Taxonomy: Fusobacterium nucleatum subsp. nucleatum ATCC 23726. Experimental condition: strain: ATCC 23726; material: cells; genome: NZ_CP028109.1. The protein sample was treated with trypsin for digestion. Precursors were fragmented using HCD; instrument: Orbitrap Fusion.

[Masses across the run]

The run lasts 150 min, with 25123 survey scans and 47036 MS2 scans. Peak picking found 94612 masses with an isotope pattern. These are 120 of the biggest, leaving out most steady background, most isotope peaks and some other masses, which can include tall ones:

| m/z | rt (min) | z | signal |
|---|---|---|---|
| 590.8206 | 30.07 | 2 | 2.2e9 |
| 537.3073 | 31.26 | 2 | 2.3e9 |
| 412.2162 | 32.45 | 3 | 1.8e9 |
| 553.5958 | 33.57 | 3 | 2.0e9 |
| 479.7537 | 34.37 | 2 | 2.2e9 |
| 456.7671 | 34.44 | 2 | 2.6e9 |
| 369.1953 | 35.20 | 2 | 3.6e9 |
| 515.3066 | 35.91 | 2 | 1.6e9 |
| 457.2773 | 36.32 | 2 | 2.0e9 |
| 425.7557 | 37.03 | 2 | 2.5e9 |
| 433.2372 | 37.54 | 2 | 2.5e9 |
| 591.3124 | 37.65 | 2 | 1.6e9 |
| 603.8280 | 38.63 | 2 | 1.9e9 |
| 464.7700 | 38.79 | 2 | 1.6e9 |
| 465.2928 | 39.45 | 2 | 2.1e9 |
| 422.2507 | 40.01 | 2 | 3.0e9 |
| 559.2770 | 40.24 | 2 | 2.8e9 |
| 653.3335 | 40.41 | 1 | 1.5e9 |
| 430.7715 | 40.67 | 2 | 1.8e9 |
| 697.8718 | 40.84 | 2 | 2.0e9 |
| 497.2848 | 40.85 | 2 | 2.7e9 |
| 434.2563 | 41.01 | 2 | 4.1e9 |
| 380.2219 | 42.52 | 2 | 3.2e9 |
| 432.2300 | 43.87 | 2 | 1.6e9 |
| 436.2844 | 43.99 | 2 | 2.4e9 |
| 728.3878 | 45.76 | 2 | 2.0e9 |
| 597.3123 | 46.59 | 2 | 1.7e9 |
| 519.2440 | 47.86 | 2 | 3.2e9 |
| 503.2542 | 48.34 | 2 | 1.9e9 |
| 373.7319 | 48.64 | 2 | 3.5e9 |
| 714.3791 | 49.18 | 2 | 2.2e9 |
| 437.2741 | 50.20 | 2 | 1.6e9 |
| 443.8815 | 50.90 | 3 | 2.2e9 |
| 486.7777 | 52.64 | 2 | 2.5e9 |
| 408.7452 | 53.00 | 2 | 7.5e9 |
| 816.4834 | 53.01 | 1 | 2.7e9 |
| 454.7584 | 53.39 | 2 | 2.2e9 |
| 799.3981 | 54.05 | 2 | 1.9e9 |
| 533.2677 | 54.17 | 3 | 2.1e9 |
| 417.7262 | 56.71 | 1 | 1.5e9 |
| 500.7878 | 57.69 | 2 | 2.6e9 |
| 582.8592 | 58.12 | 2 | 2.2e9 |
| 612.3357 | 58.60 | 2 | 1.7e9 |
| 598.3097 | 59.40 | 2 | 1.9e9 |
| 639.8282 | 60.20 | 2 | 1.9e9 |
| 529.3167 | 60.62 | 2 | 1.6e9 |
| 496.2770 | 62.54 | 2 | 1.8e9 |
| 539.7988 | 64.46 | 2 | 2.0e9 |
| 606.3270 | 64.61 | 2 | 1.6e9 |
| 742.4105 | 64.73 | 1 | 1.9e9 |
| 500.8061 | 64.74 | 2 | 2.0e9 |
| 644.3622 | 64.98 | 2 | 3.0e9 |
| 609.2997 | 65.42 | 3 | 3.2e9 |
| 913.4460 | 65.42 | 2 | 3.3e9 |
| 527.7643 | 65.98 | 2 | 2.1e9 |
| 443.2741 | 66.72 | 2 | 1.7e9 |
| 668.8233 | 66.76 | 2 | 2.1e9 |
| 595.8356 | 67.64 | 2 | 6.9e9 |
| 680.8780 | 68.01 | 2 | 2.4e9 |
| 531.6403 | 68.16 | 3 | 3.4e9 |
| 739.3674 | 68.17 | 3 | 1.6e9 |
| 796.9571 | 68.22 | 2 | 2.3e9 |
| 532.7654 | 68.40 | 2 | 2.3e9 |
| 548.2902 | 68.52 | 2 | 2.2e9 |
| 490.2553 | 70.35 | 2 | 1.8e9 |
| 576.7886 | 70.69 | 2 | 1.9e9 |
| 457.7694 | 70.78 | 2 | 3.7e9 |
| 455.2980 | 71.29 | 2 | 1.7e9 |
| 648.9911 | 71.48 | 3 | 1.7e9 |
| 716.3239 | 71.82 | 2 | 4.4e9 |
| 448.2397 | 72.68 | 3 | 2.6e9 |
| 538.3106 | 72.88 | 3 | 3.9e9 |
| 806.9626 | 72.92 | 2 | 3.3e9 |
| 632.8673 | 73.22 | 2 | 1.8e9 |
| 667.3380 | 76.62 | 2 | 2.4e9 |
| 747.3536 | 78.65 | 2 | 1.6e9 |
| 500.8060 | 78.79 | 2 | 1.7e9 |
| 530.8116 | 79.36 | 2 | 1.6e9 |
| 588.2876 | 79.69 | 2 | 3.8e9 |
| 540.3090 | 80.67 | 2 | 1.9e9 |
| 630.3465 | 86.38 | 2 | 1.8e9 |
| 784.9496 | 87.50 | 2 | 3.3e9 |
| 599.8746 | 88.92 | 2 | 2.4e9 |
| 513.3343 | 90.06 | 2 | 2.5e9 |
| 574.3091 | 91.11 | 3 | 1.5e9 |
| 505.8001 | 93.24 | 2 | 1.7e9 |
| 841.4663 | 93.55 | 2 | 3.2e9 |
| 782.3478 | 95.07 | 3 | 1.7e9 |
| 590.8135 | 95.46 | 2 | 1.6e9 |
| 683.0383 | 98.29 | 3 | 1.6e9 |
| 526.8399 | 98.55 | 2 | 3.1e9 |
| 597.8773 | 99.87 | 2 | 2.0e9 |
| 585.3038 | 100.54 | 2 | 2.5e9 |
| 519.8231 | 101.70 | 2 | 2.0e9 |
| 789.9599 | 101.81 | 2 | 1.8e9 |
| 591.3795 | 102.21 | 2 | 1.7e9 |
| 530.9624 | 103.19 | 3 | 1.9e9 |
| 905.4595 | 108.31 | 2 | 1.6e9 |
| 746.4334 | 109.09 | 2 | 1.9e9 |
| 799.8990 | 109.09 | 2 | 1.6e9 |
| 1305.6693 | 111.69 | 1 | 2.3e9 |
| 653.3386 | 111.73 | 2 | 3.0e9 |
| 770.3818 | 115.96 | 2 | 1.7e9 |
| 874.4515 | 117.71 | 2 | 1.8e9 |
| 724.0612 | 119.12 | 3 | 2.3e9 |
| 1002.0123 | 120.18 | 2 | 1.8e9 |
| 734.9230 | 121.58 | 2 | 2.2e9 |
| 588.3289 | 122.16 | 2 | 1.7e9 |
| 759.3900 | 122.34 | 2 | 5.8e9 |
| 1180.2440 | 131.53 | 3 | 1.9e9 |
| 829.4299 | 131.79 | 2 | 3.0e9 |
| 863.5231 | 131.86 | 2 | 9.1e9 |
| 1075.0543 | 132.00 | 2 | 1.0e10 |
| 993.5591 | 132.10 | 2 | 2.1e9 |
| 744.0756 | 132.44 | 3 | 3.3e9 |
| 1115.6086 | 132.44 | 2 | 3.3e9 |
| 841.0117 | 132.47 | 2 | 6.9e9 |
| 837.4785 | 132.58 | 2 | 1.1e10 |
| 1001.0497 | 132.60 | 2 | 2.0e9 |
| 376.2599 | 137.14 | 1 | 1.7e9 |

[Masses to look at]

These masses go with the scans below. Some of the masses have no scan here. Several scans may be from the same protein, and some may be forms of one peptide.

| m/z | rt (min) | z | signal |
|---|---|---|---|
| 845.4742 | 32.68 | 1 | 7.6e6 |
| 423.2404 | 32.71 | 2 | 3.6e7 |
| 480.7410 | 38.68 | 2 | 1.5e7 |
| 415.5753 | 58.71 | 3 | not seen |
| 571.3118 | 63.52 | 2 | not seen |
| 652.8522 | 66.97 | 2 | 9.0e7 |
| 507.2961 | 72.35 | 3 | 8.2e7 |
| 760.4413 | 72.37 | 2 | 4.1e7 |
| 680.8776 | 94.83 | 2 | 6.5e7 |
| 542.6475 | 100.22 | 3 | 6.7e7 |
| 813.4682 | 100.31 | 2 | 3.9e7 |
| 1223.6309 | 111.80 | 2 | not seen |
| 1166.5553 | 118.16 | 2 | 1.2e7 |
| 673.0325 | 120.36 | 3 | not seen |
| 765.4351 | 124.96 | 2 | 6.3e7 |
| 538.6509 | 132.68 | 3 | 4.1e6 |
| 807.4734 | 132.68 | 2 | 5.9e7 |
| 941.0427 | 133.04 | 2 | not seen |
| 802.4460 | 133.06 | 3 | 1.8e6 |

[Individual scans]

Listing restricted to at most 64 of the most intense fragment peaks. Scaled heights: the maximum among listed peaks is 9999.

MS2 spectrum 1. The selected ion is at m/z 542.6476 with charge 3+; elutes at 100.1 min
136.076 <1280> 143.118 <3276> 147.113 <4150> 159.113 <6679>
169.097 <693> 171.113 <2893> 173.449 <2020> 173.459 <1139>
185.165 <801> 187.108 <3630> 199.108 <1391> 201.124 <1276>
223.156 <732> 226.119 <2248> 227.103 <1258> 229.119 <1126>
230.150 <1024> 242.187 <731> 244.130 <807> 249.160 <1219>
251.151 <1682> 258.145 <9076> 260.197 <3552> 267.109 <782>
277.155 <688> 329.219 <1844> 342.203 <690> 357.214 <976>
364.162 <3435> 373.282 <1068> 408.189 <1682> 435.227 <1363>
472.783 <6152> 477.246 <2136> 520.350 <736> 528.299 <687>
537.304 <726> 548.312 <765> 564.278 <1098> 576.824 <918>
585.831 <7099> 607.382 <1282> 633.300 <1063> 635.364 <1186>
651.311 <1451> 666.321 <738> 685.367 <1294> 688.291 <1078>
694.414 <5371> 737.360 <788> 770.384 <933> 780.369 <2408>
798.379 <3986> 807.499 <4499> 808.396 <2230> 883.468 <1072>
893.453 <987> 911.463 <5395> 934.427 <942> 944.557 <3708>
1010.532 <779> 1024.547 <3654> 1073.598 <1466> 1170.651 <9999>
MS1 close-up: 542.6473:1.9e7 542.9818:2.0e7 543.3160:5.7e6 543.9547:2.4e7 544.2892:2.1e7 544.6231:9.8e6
Peak annotations: y1 +K 147.113, y2 +L 260.197, y3 +L 373.282, y4 +F 520.350, y5 +S 607.382, y6 +S 694.414, y7 +L 807.499, y8 +H 944.557, y8²⁺ 472.783, y9 +E 1073.598, y9²⁺ 537.304, y10 +P 1170.651, y10²⁺ 585.831, y11²⁺ +V 635.364, b2 +VS 187.108, b3 +G 244.130, b4 +I 357.214, y2-H2O 242.187, y9-H2O²⁺ 528.299, y10-H2O²⁺ 576.824, b2-H2O 169.097, b3-H2O 226.119, a2 159.113, a4 329.219, int. GI-CO 143.118, int. GI 171.113, int. PE-CO 199.108, int. LS 201.124, int. HL-CO 223.156, int. PE 227.103, int. HL 251.151, int. SGI 258.145, int. EH 267.109, int. PEH 364.162, int. LSSF 435.227, int. PEHL 477.246, int. PEHLS 564.278, int. PEHLSS 651.311
Peptide candidates: {"VSGIVPEHLSSFLLK": "confident, 99%"}
Source protein: UDP-N-acetylglucosamine 1-carboxyvinyltransferase (murA, Q8RIQ1)

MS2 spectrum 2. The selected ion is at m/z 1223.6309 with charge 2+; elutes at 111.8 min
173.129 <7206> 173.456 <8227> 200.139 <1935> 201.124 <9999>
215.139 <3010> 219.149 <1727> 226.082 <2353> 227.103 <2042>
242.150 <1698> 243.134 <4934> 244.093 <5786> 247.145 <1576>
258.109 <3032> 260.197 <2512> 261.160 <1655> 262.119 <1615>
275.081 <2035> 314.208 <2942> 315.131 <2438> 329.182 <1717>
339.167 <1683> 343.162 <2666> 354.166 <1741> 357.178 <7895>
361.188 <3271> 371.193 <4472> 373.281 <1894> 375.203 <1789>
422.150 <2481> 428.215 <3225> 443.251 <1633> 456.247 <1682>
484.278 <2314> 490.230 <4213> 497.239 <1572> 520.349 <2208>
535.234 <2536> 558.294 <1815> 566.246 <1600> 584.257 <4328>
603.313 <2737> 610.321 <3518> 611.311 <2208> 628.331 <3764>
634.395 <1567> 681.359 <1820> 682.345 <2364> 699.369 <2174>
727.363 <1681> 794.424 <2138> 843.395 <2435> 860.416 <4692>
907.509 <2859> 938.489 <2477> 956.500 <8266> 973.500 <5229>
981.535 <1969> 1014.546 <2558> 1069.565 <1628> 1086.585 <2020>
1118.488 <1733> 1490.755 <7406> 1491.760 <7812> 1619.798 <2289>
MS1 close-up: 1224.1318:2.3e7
Peak annotations: y2 +IK 260.197, y3 +L 373.281, y4 +F 520.349, y5 +N 634.395, y6 +C(cam) 794.424, y7 +L 907.509, y12 1490.755, y13 +E 1619.798, b2 +TV 201.124, b3 +L 314.208, b4 +E 443.251, b6 +NA 628.331, b7 +A 699.369, b9 +KE 956.500, b6-H2O 610.321, b7-H2O 681.359, b7-NH3 682.345, b9-H2O 938.489, a2 173.129, int. ENA 315.131, int. AKE 329.182, int. LEN-H2O 339.167, int. LEN 357.178, int. NFL 375.203, int. C(cam)NF 422.150, int. LENA 428.215, int. VLEN 456.247, int. LC(cam)NF 535.234, int. PEIED 584.257, y12 iso1 1491.760
Peptide candidates: {"TVLENAAKEPEIEDLC(cam)NFLIK": "confident, 99%"}
Source protein: UDP-N-acetylglucosamine 1-carboxyvinyltransferase (murA, Q8RIQ1)

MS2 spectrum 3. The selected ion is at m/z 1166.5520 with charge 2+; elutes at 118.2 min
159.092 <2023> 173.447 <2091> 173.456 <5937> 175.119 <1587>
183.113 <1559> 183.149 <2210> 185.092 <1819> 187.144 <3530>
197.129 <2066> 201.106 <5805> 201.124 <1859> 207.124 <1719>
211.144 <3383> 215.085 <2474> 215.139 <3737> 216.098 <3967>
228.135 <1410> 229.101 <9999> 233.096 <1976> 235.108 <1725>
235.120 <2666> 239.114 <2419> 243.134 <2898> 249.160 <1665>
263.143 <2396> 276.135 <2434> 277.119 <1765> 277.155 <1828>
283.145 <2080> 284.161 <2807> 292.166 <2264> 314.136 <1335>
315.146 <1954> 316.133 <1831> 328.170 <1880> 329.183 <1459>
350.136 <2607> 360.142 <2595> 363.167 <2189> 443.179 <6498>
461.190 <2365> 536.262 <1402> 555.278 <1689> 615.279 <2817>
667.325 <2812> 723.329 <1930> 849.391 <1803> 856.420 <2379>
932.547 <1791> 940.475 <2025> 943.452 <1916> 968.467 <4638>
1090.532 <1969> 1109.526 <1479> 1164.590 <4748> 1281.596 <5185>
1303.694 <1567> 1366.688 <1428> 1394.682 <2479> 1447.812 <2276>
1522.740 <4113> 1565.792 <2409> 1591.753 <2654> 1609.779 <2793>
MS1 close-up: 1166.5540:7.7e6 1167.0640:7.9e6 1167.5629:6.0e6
Peak annotations: y2 +LM 263.143, y6 723.329, b2 +VT 201.124, b6 667.325, b9 +PGF 968.467, b12 +PTD 1281.596, b13 +L 1394.682, b14 +Q 1522.740, b15 +S 1609.779, b2-H2O 183.113, b3-H2O 284.161, b15-H2O 1591.753, a9 940.475, a13 1366.688, int. PTD 314.136, int. SPM 316.133, int. LQS 329.183, int. PMM 360.142, int. PMMT 461.190, int. PHPGF 536.262, int. PTDLQ 555.278, int. PGFPTD 615.279
Peptide candidates: {"VTTMPHPGFPTDLQSPMMTLM": "probable, 90%"}
Source protein: UDP-N-acetylglucosamine 1-carboxyvinyltransferase (murA, Q8RIQ1)

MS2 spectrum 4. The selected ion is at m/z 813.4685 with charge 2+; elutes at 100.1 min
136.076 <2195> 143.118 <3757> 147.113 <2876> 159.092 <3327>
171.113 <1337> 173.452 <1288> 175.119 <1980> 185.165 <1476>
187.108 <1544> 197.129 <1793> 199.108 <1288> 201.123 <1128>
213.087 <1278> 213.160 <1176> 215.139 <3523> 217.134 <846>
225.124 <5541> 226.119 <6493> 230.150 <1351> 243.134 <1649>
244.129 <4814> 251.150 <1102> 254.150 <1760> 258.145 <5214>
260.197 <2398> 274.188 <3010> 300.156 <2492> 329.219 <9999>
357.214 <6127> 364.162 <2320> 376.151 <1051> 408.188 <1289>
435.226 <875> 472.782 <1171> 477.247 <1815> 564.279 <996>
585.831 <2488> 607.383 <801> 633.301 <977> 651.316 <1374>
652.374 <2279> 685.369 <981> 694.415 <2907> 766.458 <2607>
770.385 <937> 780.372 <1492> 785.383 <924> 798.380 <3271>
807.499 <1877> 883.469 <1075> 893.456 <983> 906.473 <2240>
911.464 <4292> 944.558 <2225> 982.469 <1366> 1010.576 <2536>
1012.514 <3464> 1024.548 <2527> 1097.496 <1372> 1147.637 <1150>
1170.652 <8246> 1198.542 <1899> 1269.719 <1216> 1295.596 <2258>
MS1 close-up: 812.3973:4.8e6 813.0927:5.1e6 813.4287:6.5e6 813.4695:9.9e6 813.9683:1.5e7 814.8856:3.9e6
The same neutral mass as scan 1, in a different charge state and at about the same time. Shared peaks include that scan's y2, y5, y6, y7, y8, y8²⁺, y10 and y10²⁺.
Peak annotations: y1 +K 147.113, y2 +L 260.197, y5 +SFL 607.383, y6 +S 694.415, y7 +L 807.499, y8 +H 944.558, y8²⁺ 472.782, y10 +PE 1170.652, y10²⁺ 585.831, y11 +V 1269.719, b2 +VS 187.108, b3 +G 244.129, b4 +I 357.214, b3-H2O 226.119, a4 329.219, int. SGI 258.145, int. PEH 364.162, int. LSSF 435.226, int. PEHL 477.247, int. PEHLS 564.279
Peptide candidates: {"VSGIVPEHLSSFLLK": "confident, 99%"}
Source protein: UDP-N-acetylglucosamine 1-carboxyvinyltransferase (murA, Q8RIQ1)
Likely co-fragmented peptide: ELGIPDYMVDRHPFPGPGLGIR, 3+, precursor 812.76. Ions: y1 175.119, b2 243.134, b3 300.156, y8 766.458, y10 1010.576, y11 1147.637

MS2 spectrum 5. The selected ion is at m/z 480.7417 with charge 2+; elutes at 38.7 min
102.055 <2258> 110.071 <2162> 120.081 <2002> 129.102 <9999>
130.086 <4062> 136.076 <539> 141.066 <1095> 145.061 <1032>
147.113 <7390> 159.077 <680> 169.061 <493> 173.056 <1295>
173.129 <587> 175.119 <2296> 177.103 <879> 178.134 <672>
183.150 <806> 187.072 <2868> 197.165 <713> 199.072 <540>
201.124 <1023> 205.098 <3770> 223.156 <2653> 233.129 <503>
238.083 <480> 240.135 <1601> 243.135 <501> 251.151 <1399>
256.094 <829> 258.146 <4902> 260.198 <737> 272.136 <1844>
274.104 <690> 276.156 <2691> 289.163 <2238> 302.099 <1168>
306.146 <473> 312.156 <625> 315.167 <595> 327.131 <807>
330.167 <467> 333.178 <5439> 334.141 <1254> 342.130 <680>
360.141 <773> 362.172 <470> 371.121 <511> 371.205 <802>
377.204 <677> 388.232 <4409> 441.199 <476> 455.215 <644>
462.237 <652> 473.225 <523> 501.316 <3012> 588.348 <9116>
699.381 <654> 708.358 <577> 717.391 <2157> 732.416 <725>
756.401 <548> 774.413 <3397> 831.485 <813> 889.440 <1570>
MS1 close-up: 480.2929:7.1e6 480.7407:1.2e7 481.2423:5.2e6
Peak annotations: y1 +R 175.119, y2 +N 289.163, y3 +V 388.232, y4 +L 501.316, y5 +S 588.348, y6 +E 717.391, y7 +G 774.413, y8 +N(deam) 889.440, b2 +AN(deam) 187.072, y2-NH3 272.136, y3-NH3 371.205, y6-H2O 699.381, y7-H2O 756.401, b2-H2O 169.061, a2 159.077, int. GES-H2O 256.094, int. GES 274.104, int. N(deam)GE 302.099, int. ESL-H2O 312.156, int. ESL 330.167, Imm-E 102.055
Peptide candidates: {"AN(deam)GESLVNR": "confident, 99%"}
Source protein: UDP-N-acetylglucosamine 1-carboxyvinyltransferase (murA, Q8RIQ1)

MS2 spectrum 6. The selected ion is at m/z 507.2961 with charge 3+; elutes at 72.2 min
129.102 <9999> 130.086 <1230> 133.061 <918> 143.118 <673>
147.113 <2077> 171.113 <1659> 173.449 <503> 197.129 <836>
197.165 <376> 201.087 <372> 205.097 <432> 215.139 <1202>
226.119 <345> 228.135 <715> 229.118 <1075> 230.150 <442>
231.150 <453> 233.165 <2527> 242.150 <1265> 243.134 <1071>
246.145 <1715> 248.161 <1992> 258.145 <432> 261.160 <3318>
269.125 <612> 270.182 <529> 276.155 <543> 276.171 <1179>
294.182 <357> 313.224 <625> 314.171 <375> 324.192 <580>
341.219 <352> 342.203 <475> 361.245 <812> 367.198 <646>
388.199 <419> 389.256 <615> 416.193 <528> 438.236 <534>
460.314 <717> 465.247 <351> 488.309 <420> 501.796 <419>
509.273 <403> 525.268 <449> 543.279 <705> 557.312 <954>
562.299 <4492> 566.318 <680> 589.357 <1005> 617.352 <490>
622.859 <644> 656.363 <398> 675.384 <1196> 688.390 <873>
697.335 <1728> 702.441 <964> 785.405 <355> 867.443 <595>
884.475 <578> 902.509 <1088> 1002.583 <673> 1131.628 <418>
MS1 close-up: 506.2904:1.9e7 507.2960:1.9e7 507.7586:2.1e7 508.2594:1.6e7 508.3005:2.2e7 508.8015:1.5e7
Peak annotations: y1 +K 147.113, y2 +T 248.161, y3 +L 361.245, y4 +V 460.314, y5 +E 589.357, y6 +L 702.441, y9 +GDK 1002.583, y9²⁺ 501.796, y10 +E 1131.628, y10²⁺ 566.318, y11²⁺ +I 622.859, b2 +FK 276.171, b3 +I 389.256, y1-H2O 129.102, y1-NH3 130.086, y2-H2O 230.150, b5-H2O 557.312, int. LEV-H2O 324.192, int. LEV 342.203
Peptide candidates: {"FKIEGDKLEVLTK": "confident, 99%"}
Source protein: UDP-N-acetylglucosamine 1-carboxyvinyltransferase (murA, Q8RIQ1)
Likely co-fragmented peptide: FGIGMAAGYK, 2+, precursor 507.76. Ions: b2 205.097, y3 367.198, y4 438.236, y5 509.273, y7 697.335, y9 867.443

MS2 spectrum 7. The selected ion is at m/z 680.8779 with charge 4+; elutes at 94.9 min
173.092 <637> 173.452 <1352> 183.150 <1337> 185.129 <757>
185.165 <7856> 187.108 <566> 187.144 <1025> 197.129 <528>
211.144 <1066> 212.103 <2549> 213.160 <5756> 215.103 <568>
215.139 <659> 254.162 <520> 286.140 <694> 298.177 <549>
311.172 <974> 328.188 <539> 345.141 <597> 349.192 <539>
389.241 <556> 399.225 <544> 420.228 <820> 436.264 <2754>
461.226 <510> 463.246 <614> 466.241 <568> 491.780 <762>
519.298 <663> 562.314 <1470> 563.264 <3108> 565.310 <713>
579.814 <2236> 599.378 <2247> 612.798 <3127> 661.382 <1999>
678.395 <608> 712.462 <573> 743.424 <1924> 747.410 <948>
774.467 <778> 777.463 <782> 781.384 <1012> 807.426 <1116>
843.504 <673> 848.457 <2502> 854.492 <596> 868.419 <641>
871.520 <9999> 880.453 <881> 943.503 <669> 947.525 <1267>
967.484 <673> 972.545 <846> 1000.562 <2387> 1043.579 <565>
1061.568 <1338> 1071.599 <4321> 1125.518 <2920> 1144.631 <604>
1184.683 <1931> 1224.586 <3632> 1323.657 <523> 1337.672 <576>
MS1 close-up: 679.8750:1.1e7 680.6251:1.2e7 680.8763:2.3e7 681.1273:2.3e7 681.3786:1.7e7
Peak annotations: no ion series assigned
Peptide candidates: no peptide assigned

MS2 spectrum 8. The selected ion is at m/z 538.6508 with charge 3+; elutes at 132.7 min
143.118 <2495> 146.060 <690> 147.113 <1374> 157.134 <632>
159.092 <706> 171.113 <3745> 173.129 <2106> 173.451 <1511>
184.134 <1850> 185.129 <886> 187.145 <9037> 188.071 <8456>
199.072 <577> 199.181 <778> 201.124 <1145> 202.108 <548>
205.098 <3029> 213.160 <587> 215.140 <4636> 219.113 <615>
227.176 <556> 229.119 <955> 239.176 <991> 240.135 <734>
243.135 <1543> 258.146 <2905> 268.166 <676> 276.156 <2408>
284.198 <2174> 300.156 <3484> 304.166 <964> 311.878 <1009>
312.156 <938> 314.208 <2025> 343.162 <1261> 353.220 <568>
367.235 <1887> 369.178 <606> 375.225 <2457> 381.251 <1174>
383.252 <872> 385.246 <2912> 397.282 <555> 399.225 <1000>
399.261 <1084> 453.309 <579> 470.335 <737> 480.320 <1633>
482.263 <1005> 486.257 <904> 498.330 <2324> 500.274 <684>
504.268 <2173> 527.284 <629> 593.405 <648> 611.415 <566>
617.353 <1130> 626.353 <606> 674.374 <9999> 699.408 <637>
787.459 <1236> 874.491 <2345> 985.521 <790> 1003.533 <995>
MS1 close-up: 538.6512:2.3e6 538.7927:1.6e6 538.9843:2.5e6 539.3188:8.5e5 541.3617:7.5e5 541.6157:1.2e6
Peak annotations: y1 +K 147.113, y2 +E 276.156, y3 +V 375.225, y4 +E 504.268, y5 +L 617.353, y6 +G 674.374, y7 +L 787.459, y8 +S 874.491, y9 +E 1003.533, b2 +TL 215.140, b3 +V 314.208, b4 +A 385.246, b5 +L 498.330, b6 +L 611.415, y2-H2O 258.146, y4-H2O 486.257, y9-H2O 985.521, b4-H2O 367.235, b5-H2O 480.320, b6-H2O 593.405, a2 187.145, a5 470.335, int. VA-CO 143.118, int. AL-CO 157.134, int. VA 171.113, int. SL-CO 173.129, int. AL 185.129, int. LL-CO 199.181, int. SL 201.124, int. LV 213.160, int. LL 227.176, int. EV 229.119, int. LE 243.135, int. LVA 284.198, int. GLE 300.156, int. LVAL 397.282, int. GLEV 399.225
Peptide candidates: {"TLVALLESLGLEVEK": "confident, 99%"}
Source protein: UDP-N-acetylglucosamine 1-carboxyvinyltransferase (murA, Q8RIQ1)

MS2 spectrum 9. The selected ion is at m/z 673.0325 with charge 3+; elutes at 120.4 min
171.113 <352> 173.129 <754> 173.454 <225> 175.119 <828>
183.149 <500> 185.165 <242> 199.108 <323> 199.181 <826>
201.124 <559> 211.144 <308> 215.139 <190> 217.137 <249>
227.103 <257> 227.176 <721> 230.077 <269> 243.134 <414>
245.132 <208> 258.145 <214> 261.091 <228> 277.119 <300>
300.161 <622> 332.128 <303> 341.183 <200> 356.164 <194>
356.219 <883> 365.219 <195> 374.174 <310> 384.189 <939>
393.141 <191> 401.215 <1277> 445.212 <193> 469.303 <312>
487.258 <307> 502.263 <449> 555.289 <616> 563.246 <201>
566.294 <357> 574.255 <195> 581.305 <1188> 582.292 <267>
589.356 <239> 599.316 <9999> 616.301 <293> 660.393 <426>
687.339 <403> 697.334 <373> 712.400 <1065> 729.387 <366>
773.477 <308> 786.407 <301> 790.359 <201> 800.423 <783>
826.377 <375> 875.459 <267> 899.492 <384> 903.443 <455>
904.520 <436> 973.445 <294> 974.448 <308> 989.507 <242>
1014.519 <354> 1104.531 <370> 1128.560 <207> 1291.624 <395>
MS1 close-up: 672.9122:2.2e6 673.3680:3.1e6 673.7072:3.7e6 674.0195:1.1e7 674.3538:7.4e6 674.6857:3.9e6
Peak annotations: y5 589.356, y6 +A 660.393, y7 +I 773.477, y8 +M 904.520, b8 790.359, b9 +L 903.443, y2-H2O 258.145
Peptide candidates: {"VDGSKN(deam)STLPIMIATLVEK": "probable, 85%"}
Source protein: UDP-N-acetylglucosamine 1-carboxyvinyltransferase (murA, Q8RIQ1)

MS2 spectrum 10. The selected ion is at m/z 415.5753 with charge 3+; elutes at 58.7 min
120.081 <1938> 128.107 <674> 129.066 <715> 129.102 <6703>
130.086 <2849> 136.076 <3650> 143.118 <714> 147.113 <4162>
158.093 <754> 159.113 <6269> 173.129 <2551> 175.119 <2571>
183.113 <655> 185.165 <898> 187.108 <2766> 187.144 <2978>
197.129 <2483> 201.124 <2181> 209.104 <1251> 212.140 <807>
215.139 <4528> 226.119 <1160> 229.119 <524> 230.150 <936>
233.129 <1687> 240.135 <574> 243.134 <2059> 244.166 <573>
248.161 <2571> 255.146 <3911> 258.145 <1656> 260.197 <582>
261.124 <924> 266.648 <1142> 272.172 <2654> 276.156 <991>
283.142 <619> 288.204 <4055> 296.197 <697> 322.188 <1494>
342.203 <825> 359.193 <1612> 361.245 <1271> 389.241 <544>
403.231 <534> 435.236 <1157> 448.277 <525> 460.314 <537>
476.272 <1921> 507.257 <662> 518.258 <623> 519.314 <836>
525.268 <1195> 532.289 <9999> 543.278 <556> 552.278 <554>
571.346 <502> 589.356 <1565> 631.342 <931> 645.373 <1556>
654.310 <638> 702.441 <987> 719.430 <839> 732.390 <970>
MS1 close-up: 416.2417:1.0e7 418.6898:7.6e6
Compared with scan 6, this peptide measures about 275.16 Da lighter. The peaks in common include that scan's y1, y2, y3, y4, y5 and y6.
Peak annotations: y1 +K 147.113, y2 +T 248.161, y3 +L 361.245, y4 +V 460.314, y5 +E 589.356, y6 +L 702.441, b2 +IE 243.134, b5 +GDK 543.278, y1-H2O 129.102, y1-NH3 130.086, y2-H2O 230.150, y5-H2O 571.346, b5-H2O 525.268, a2 215.139, int. LEV 342.203
Peptide candidates: {"IEGDKLEVLTK": "confident, 99%"}
Source protein: UDP-N-acetylglucosamine 1-carboxyvinyltransferase (murA, Q8RIQ1)

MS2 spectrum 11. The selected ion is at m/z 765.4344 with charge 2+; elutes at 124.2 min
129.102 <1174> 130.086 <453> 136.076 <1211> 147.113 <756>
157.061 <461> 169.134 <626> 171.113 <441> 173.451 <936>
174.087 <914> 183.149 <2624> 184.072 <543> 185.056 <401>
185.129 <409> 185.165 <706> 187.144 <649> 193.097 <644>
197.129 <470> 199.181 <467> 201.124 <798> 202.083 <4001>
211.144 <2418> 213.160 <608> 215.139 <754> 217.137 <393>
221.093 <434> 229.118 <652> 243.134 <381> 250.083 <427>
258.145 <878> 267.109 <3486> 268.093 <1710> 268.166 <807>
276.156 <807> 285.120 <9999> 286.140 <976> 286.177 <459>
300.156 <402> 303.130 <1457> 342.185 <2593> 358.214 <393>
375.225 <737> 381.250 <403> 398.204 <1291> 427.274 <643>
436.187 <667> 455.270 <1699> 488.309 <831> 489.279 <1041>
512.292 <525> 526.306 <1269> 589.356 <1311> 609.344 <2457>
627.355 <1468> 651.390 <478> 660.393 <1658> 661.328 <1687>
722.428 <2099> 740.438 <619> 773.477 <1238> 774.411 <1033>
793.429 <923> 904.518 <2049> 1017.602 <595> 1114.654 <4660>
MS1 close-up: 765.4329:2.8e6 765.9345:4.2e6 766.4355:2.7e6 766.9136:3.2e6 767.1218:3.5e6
Compared with scan 9, this peptide measures about 487.22 Da lighter. Recurring here: that scan's y5, y6, y7 and y8. Shifted by that mass: that scan's b8 to 303.130 (b3 here).
Peak annotations: y1 +K 147.113, y2 +E 276.156, y3 +V 375.225, y4 +L 488.309, y5 +T 589.356, y6 +A 660.393, y7 +I 773.477, y8 +M 904.518, y9 +I 1017.602, y10 +P 1114.654, b2 +NS 202.083, b3 +T 303.130, y1-H2O 129.102, y1-NH3 130.086, y2-H2O 258.145, b2-H2O 184.072, b2-NH3 185.056, b3-H2O 285.120, b4-H2O 398.204, a2 174.087, int. LP-CO 183.149, int. IA 185.129, int. LV-CO 185.165, int. TL-CO 187.144, int. TL-H2O 197.129, int. VE-CO 201.124, int. LP 211.144, int. LV 213.160, int. TL 215.139, int. VE 229.118, int. IAT-H2O 268.166, int. IAT 286.177, int. PIM 342.185, int. IMI 358.214, int. LPIM 455.270, int. PIMIA 526.306, int. PIMIAT 627.355
Peptide candidates: {"NSTLPIMIATLVEK": "confident, 99%"}
Source protein: UDP-N-acetylglucosamine 1-carboxyvinyltransferase (murA, Q8RIQ1)

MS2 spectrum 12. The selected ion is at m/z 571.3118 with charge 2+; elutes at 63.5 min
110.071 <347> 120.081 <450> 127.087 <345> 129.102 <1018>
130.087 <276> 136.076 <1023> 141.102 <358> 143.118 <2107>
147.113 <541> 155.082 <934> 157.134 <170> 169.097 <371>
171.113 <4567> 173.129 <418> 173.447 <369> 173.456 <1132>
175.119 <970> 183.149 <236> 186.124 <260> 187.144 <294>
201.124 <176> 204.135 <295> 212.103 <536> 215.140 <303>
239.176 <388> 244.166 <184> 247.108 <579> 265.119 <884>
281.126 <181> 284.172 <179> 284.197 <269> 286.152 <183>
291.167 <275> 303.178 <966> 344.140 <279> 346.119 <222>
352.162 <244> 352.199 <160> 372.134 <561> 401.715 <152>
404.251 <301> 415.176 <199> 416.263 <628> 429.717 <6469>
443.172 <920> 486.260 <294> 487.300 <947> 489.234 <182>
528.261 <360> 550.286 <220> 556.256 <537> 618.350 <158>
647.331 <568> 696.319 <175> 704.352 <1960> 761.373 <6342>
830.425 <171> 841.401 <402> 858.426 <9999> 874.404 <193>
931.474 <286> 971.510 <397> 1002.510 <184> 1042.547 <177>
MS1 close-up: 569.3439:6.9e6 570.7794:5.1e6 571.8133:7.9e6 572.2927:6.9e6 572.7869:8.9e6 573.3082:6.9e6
Peak annotations: y1 +R 175.119, y3 +GA 303.178, y4 +I 416.263, y5 +A 487.300, y6 +C(cam) 647.331, y7 +G 704.352, y8 +G 761.373, y9 +P 858.426, y9²⁺ 429.717, y10 +L 971.510, y10²⁺ 486.260, y11 +A 1042.547, b2 +VA 171.113, b3 +L 284.197, y3-NH3 286.152, y9-NH3 841.401, a2 143.118, int. PG-CO 127.087, int. PG 155.082, int. PGG 212.103, int. GGC(cam)A 346.119, int. PGGC(cam) 372.134, int. PGGC(cam)A 443.172, int. PGGC(cam)AI 556.256
Peptide candidates: {"VALPGGC(cam)AIGAR": "confident, 99%"}
Source protein: UDP-N-acetylglucosamine 1-carboxyvinyltransferase (murA, Q8RIQ1)

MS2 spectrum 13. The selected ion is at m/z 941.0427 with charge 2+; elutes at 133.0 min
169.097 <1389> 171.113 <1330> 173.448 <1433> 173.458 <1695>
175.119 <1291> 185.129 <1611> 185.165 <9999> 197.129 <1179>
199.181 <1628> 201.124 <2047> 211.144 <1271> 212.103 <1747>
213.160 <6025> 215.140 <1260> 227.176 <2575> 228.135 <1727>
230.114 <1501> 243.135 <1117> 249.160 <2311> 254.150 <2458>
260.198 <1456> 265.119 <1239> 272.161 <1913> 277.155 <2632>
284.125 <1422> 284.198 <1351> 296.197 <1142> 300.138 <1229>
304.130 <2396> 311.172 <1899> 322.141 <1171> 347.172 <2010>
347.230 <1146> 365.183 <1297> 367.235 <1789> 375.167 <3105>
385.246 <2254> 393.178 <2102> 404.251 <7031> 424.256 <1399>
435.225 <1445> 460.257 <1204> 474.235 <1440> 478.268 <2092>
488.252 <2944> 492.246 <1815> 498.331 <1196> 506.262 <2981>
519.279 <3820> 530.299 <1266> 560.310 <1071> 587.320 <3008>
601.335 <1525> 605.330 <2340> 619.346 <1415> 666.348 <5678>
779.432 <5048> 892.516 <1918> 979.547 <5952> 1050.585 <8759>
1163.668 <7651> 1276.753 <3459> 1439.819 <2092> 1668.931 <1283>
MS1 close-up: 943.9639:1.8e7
Peak annotations: y2 +IK 260.198, y3 +S 347.230, y4 +G 404.251, y5 +D 519.279, y6 +F 666.348, y7 +L 779.432, y8 +I 892.516, y9 +S 979.547, y10 +A 1050.585, y11 +I 1163.668, y12 +I 1276.753, y13 +Y 1439.819, y16 +AGT 1668.931, b2 +IV 213.160, b3 +A 284.198, b6 +GTY 605.330, b5-H2O 424.256, b6-H2O 587.320, a2 185.165, int. VA 171.113, int. IA 185.129, int. II-CO 199.181, int. SI 201.124, int. AGT-H2O 212.103, int. II 227.176, int. VAG 228.135, int. AGT 230.114, int. YI-CO 249.160, int. IAS-H2O 254.150, int. TY 265.119, int. IAS 272.161, int. YI 277.155, int. GTY-H2O 304.130, int. GTY 322.141, int. IIAS 385.246, int. AGTY 393.178, int. GTYI 435.225
Peptide candidates: {"IVAGTYIIASILFDGSIK": "confident, 98%"}
Source protein: UDP-N-acetylglucosamine 1-carboxyvinyltransferase (murA, Q8RIQ1)

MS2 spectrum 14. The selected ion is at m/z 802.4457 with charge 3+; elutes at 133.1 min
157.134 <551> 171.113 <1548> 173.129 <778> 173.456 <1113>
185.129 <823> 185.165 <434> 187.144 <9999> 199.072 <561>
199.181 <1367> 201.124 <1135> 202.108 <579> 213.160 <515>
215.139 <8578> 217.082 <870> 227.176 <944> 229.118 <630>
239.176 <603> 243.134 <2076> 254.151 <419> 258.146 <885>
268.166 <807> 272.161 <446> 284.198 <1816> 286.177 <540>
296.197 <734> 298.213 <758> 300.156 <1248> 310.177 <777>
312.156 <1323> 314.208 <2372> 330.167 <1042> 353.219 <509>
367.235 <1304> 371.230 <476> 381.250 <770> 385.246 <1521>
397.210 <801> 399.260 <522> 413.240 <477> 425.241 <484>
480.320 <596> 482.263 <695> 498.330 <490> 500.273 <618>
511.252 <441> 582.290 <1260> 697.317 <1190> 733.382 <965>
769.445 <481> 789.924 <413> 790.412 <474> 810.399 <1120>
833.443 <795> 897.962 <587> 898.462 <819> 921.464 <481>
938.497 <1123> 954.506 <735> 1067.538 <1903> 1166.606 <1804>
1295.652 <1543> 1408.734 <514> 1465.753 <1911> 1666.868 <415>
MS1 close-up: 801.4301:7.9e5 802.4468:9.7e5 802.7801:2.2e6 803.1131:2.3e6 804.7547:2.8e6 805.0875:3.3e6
Compared with scan 8, this peptide measures about 791.38 Da heavier. Recurring here: scan 8's b2, b3, b4 and b5. Shifted by that mass: scan 8's y1 to 938.497 (y8 here), y2 to 1067.538 (y9 here), y3 to 1166.606 (y10 here), y4 to 1295.652 (y11 here), y5 to 1408.734 (y12 here).
Peak annotations: y2 +YK 310.177, y3 +S 397.210, y4 +N 511.252, y5 +A 582.290, y6 +D 697.317, y7 +L 810.399, y8 +K 938.497, y9 +E 1067.538, y10 +V 1166.606, y11 +E 1295.652, y12 +L 1408.734, y13 +G 1465.753, y13²⁺ 733.382, y14²⁺ +L 789.924, y15²⁺ +S 833.443, y16²⁺ +E 897.962, y17²⁺ +L 954.506, b2 +TL 215.139, b3 +V 314.208, b4 +A 385.246, b5 +L 498.330, y8-NH3 921.464, b3-H2O 296.197, b4-H2O 367.235, b5-H2O 480.320, a2 187.144, int. AL-CO 157.134, int. VA 171.113, int. SL-CO 173.129, int. AL 185.129, int. LV-CO 185.165, int. ES-H2O 199.072, int. LL-CO 199.181, int. SL 201.124, int. LV 213.160, int. ES 217.082, int. LL 227.176, int. EV 229.118, int. LE 243.134, int. EK 258.146, int. LVA 284.198, int. ALL 298.213, int. GLE 300.156, int. LES-H2O 312.156, int. LES 330.167, int. EKL-H2O 353.219, int. EKL 371.230, int. LGLE 413.240, y16²⁺ iso1 898.462
Peptide candidates: {"TLVALLESLGLEVEKLDANSYK": "confident, 99%"}
Source protein: UDP-N-acetylglucosamine 1-carboxyvinyltransferase (murA, Q8RIQ1)

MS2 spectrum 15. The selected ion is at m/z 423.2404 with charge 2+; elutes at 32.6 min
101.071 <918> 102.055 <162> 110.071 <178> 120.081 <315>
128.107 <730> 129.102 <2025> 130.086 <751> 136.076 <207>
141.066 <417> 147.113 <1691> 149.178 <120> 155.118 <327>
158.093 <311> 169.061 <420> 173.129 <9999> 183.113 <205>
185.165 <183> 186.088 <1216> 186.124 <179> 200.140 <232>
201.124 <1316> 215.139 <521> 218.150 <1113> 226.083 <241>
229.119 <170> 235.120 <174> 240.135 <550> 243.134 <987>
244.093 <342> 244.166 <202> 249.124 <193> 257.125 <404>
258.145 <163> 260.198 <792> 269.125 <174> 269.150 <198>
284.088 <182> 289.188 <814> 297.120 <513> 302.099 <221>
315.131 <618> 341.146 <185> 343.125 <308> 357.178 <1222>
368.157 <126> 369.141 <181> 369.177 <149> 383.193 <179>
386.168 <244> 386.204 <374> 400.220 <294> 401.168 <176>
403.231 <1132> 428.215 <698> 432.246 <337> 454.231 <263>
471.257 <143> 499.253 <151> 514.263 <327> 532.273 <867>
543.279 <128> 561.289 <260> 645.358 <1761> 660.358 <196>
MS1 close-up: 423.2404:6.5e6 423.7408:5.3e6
Peak annotations: y1 +K 147.113, y2 +A 218.150, y3 +A 289.188, y4 +N 403.231, y5 +E 532.273, y6 +L 645.358, b2 +TV 201.124, y1-H2O 129.102, y1-NH3 130.086, y2-H2O 200.140, y4-NH3 386.204, y5-H2O 514.263, b2-H2O 183.113, a2 173.129, int. NA-CO 158.093, int. NA 186.088, int. LE-CO 215.139, int. EN-H2O 226.083, int. LE 243.134, int. EN 244.093, int. NAA 257.125, int. ENA-H2O 297.120, int. ENA 315.131, int. LEN 357.178, int. ENAA 386.168, int. LENA 428.215, Imm-E 102.055
Peptide candidates: {"TVLENAAK": "confident, 99%"}
Source protein: UDP-N-acetylglucosamine 1-carboxyvinyltransferase (murA, Q8RIQ1)

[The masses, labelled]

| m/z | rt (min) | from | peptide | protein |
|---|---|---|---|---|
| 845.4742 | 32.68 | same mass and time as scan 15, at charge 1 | TVLENAAK | murA |
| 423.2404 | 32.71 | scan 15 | TVLENAAK | murA |
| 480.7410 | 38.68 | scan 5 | AN(deam)GESLVNR | murA |
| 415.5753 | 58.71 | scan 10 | IEGDKLEVLTK | murA |
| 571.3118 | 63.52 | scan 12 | VALPGGC(cam)AIGAR | murA |
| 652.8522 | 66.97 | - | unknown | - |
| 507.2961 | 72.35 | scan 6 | FKIEGDKLEVLTK | murA |
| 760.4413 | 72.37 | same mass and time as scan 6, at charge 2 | FKIEGDKLEVLTK | murA |
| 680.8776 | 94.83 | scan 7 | unknown | - |
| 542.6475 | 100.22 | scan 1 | VSGIVPEHLSSFLLK | murA |
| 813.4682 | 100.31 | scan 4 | VSGIVPEHLSSFLLK | murA |
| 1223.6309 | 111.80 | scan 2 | TVLENAAKEPEIEDLC(cam)NFLIK | murA |
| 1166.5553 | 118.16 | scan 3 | VTTMPHPGFPTDLQSPMMTLM | murA |
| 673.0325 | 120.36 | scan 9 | VDGSKN(deam)STLPIMIATLVEK | murA |
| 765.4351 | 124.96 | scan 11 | NSTLPIMIATLVEK | murA |
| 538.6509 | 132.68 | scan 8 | TLVALLESLGLEVEK | murA |
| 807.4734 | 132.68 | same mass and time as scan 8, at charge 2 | TLVALLESLGLEVEK | murA |
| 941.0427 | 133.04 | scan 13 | IVAGTYIIASILFDGSIK | murA |
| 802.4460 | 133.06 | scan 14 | TLVALLESLGLEVEKLDANSYK | murA |

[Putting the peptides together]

- Scans 1, 2, 3, 4, 5, 6, 8, 9, 10, 11, 12, 13, 14 and 15: 13 peptides of UDP-N-acetylglucosamine 1-carboxyvinyltransferase (murA, Q8RIQ1). These scans cover residues 19-37, 53-74, 112-123, 183-203, 236-268, 276-288, 297-317 and 386-394 of its 423 residues.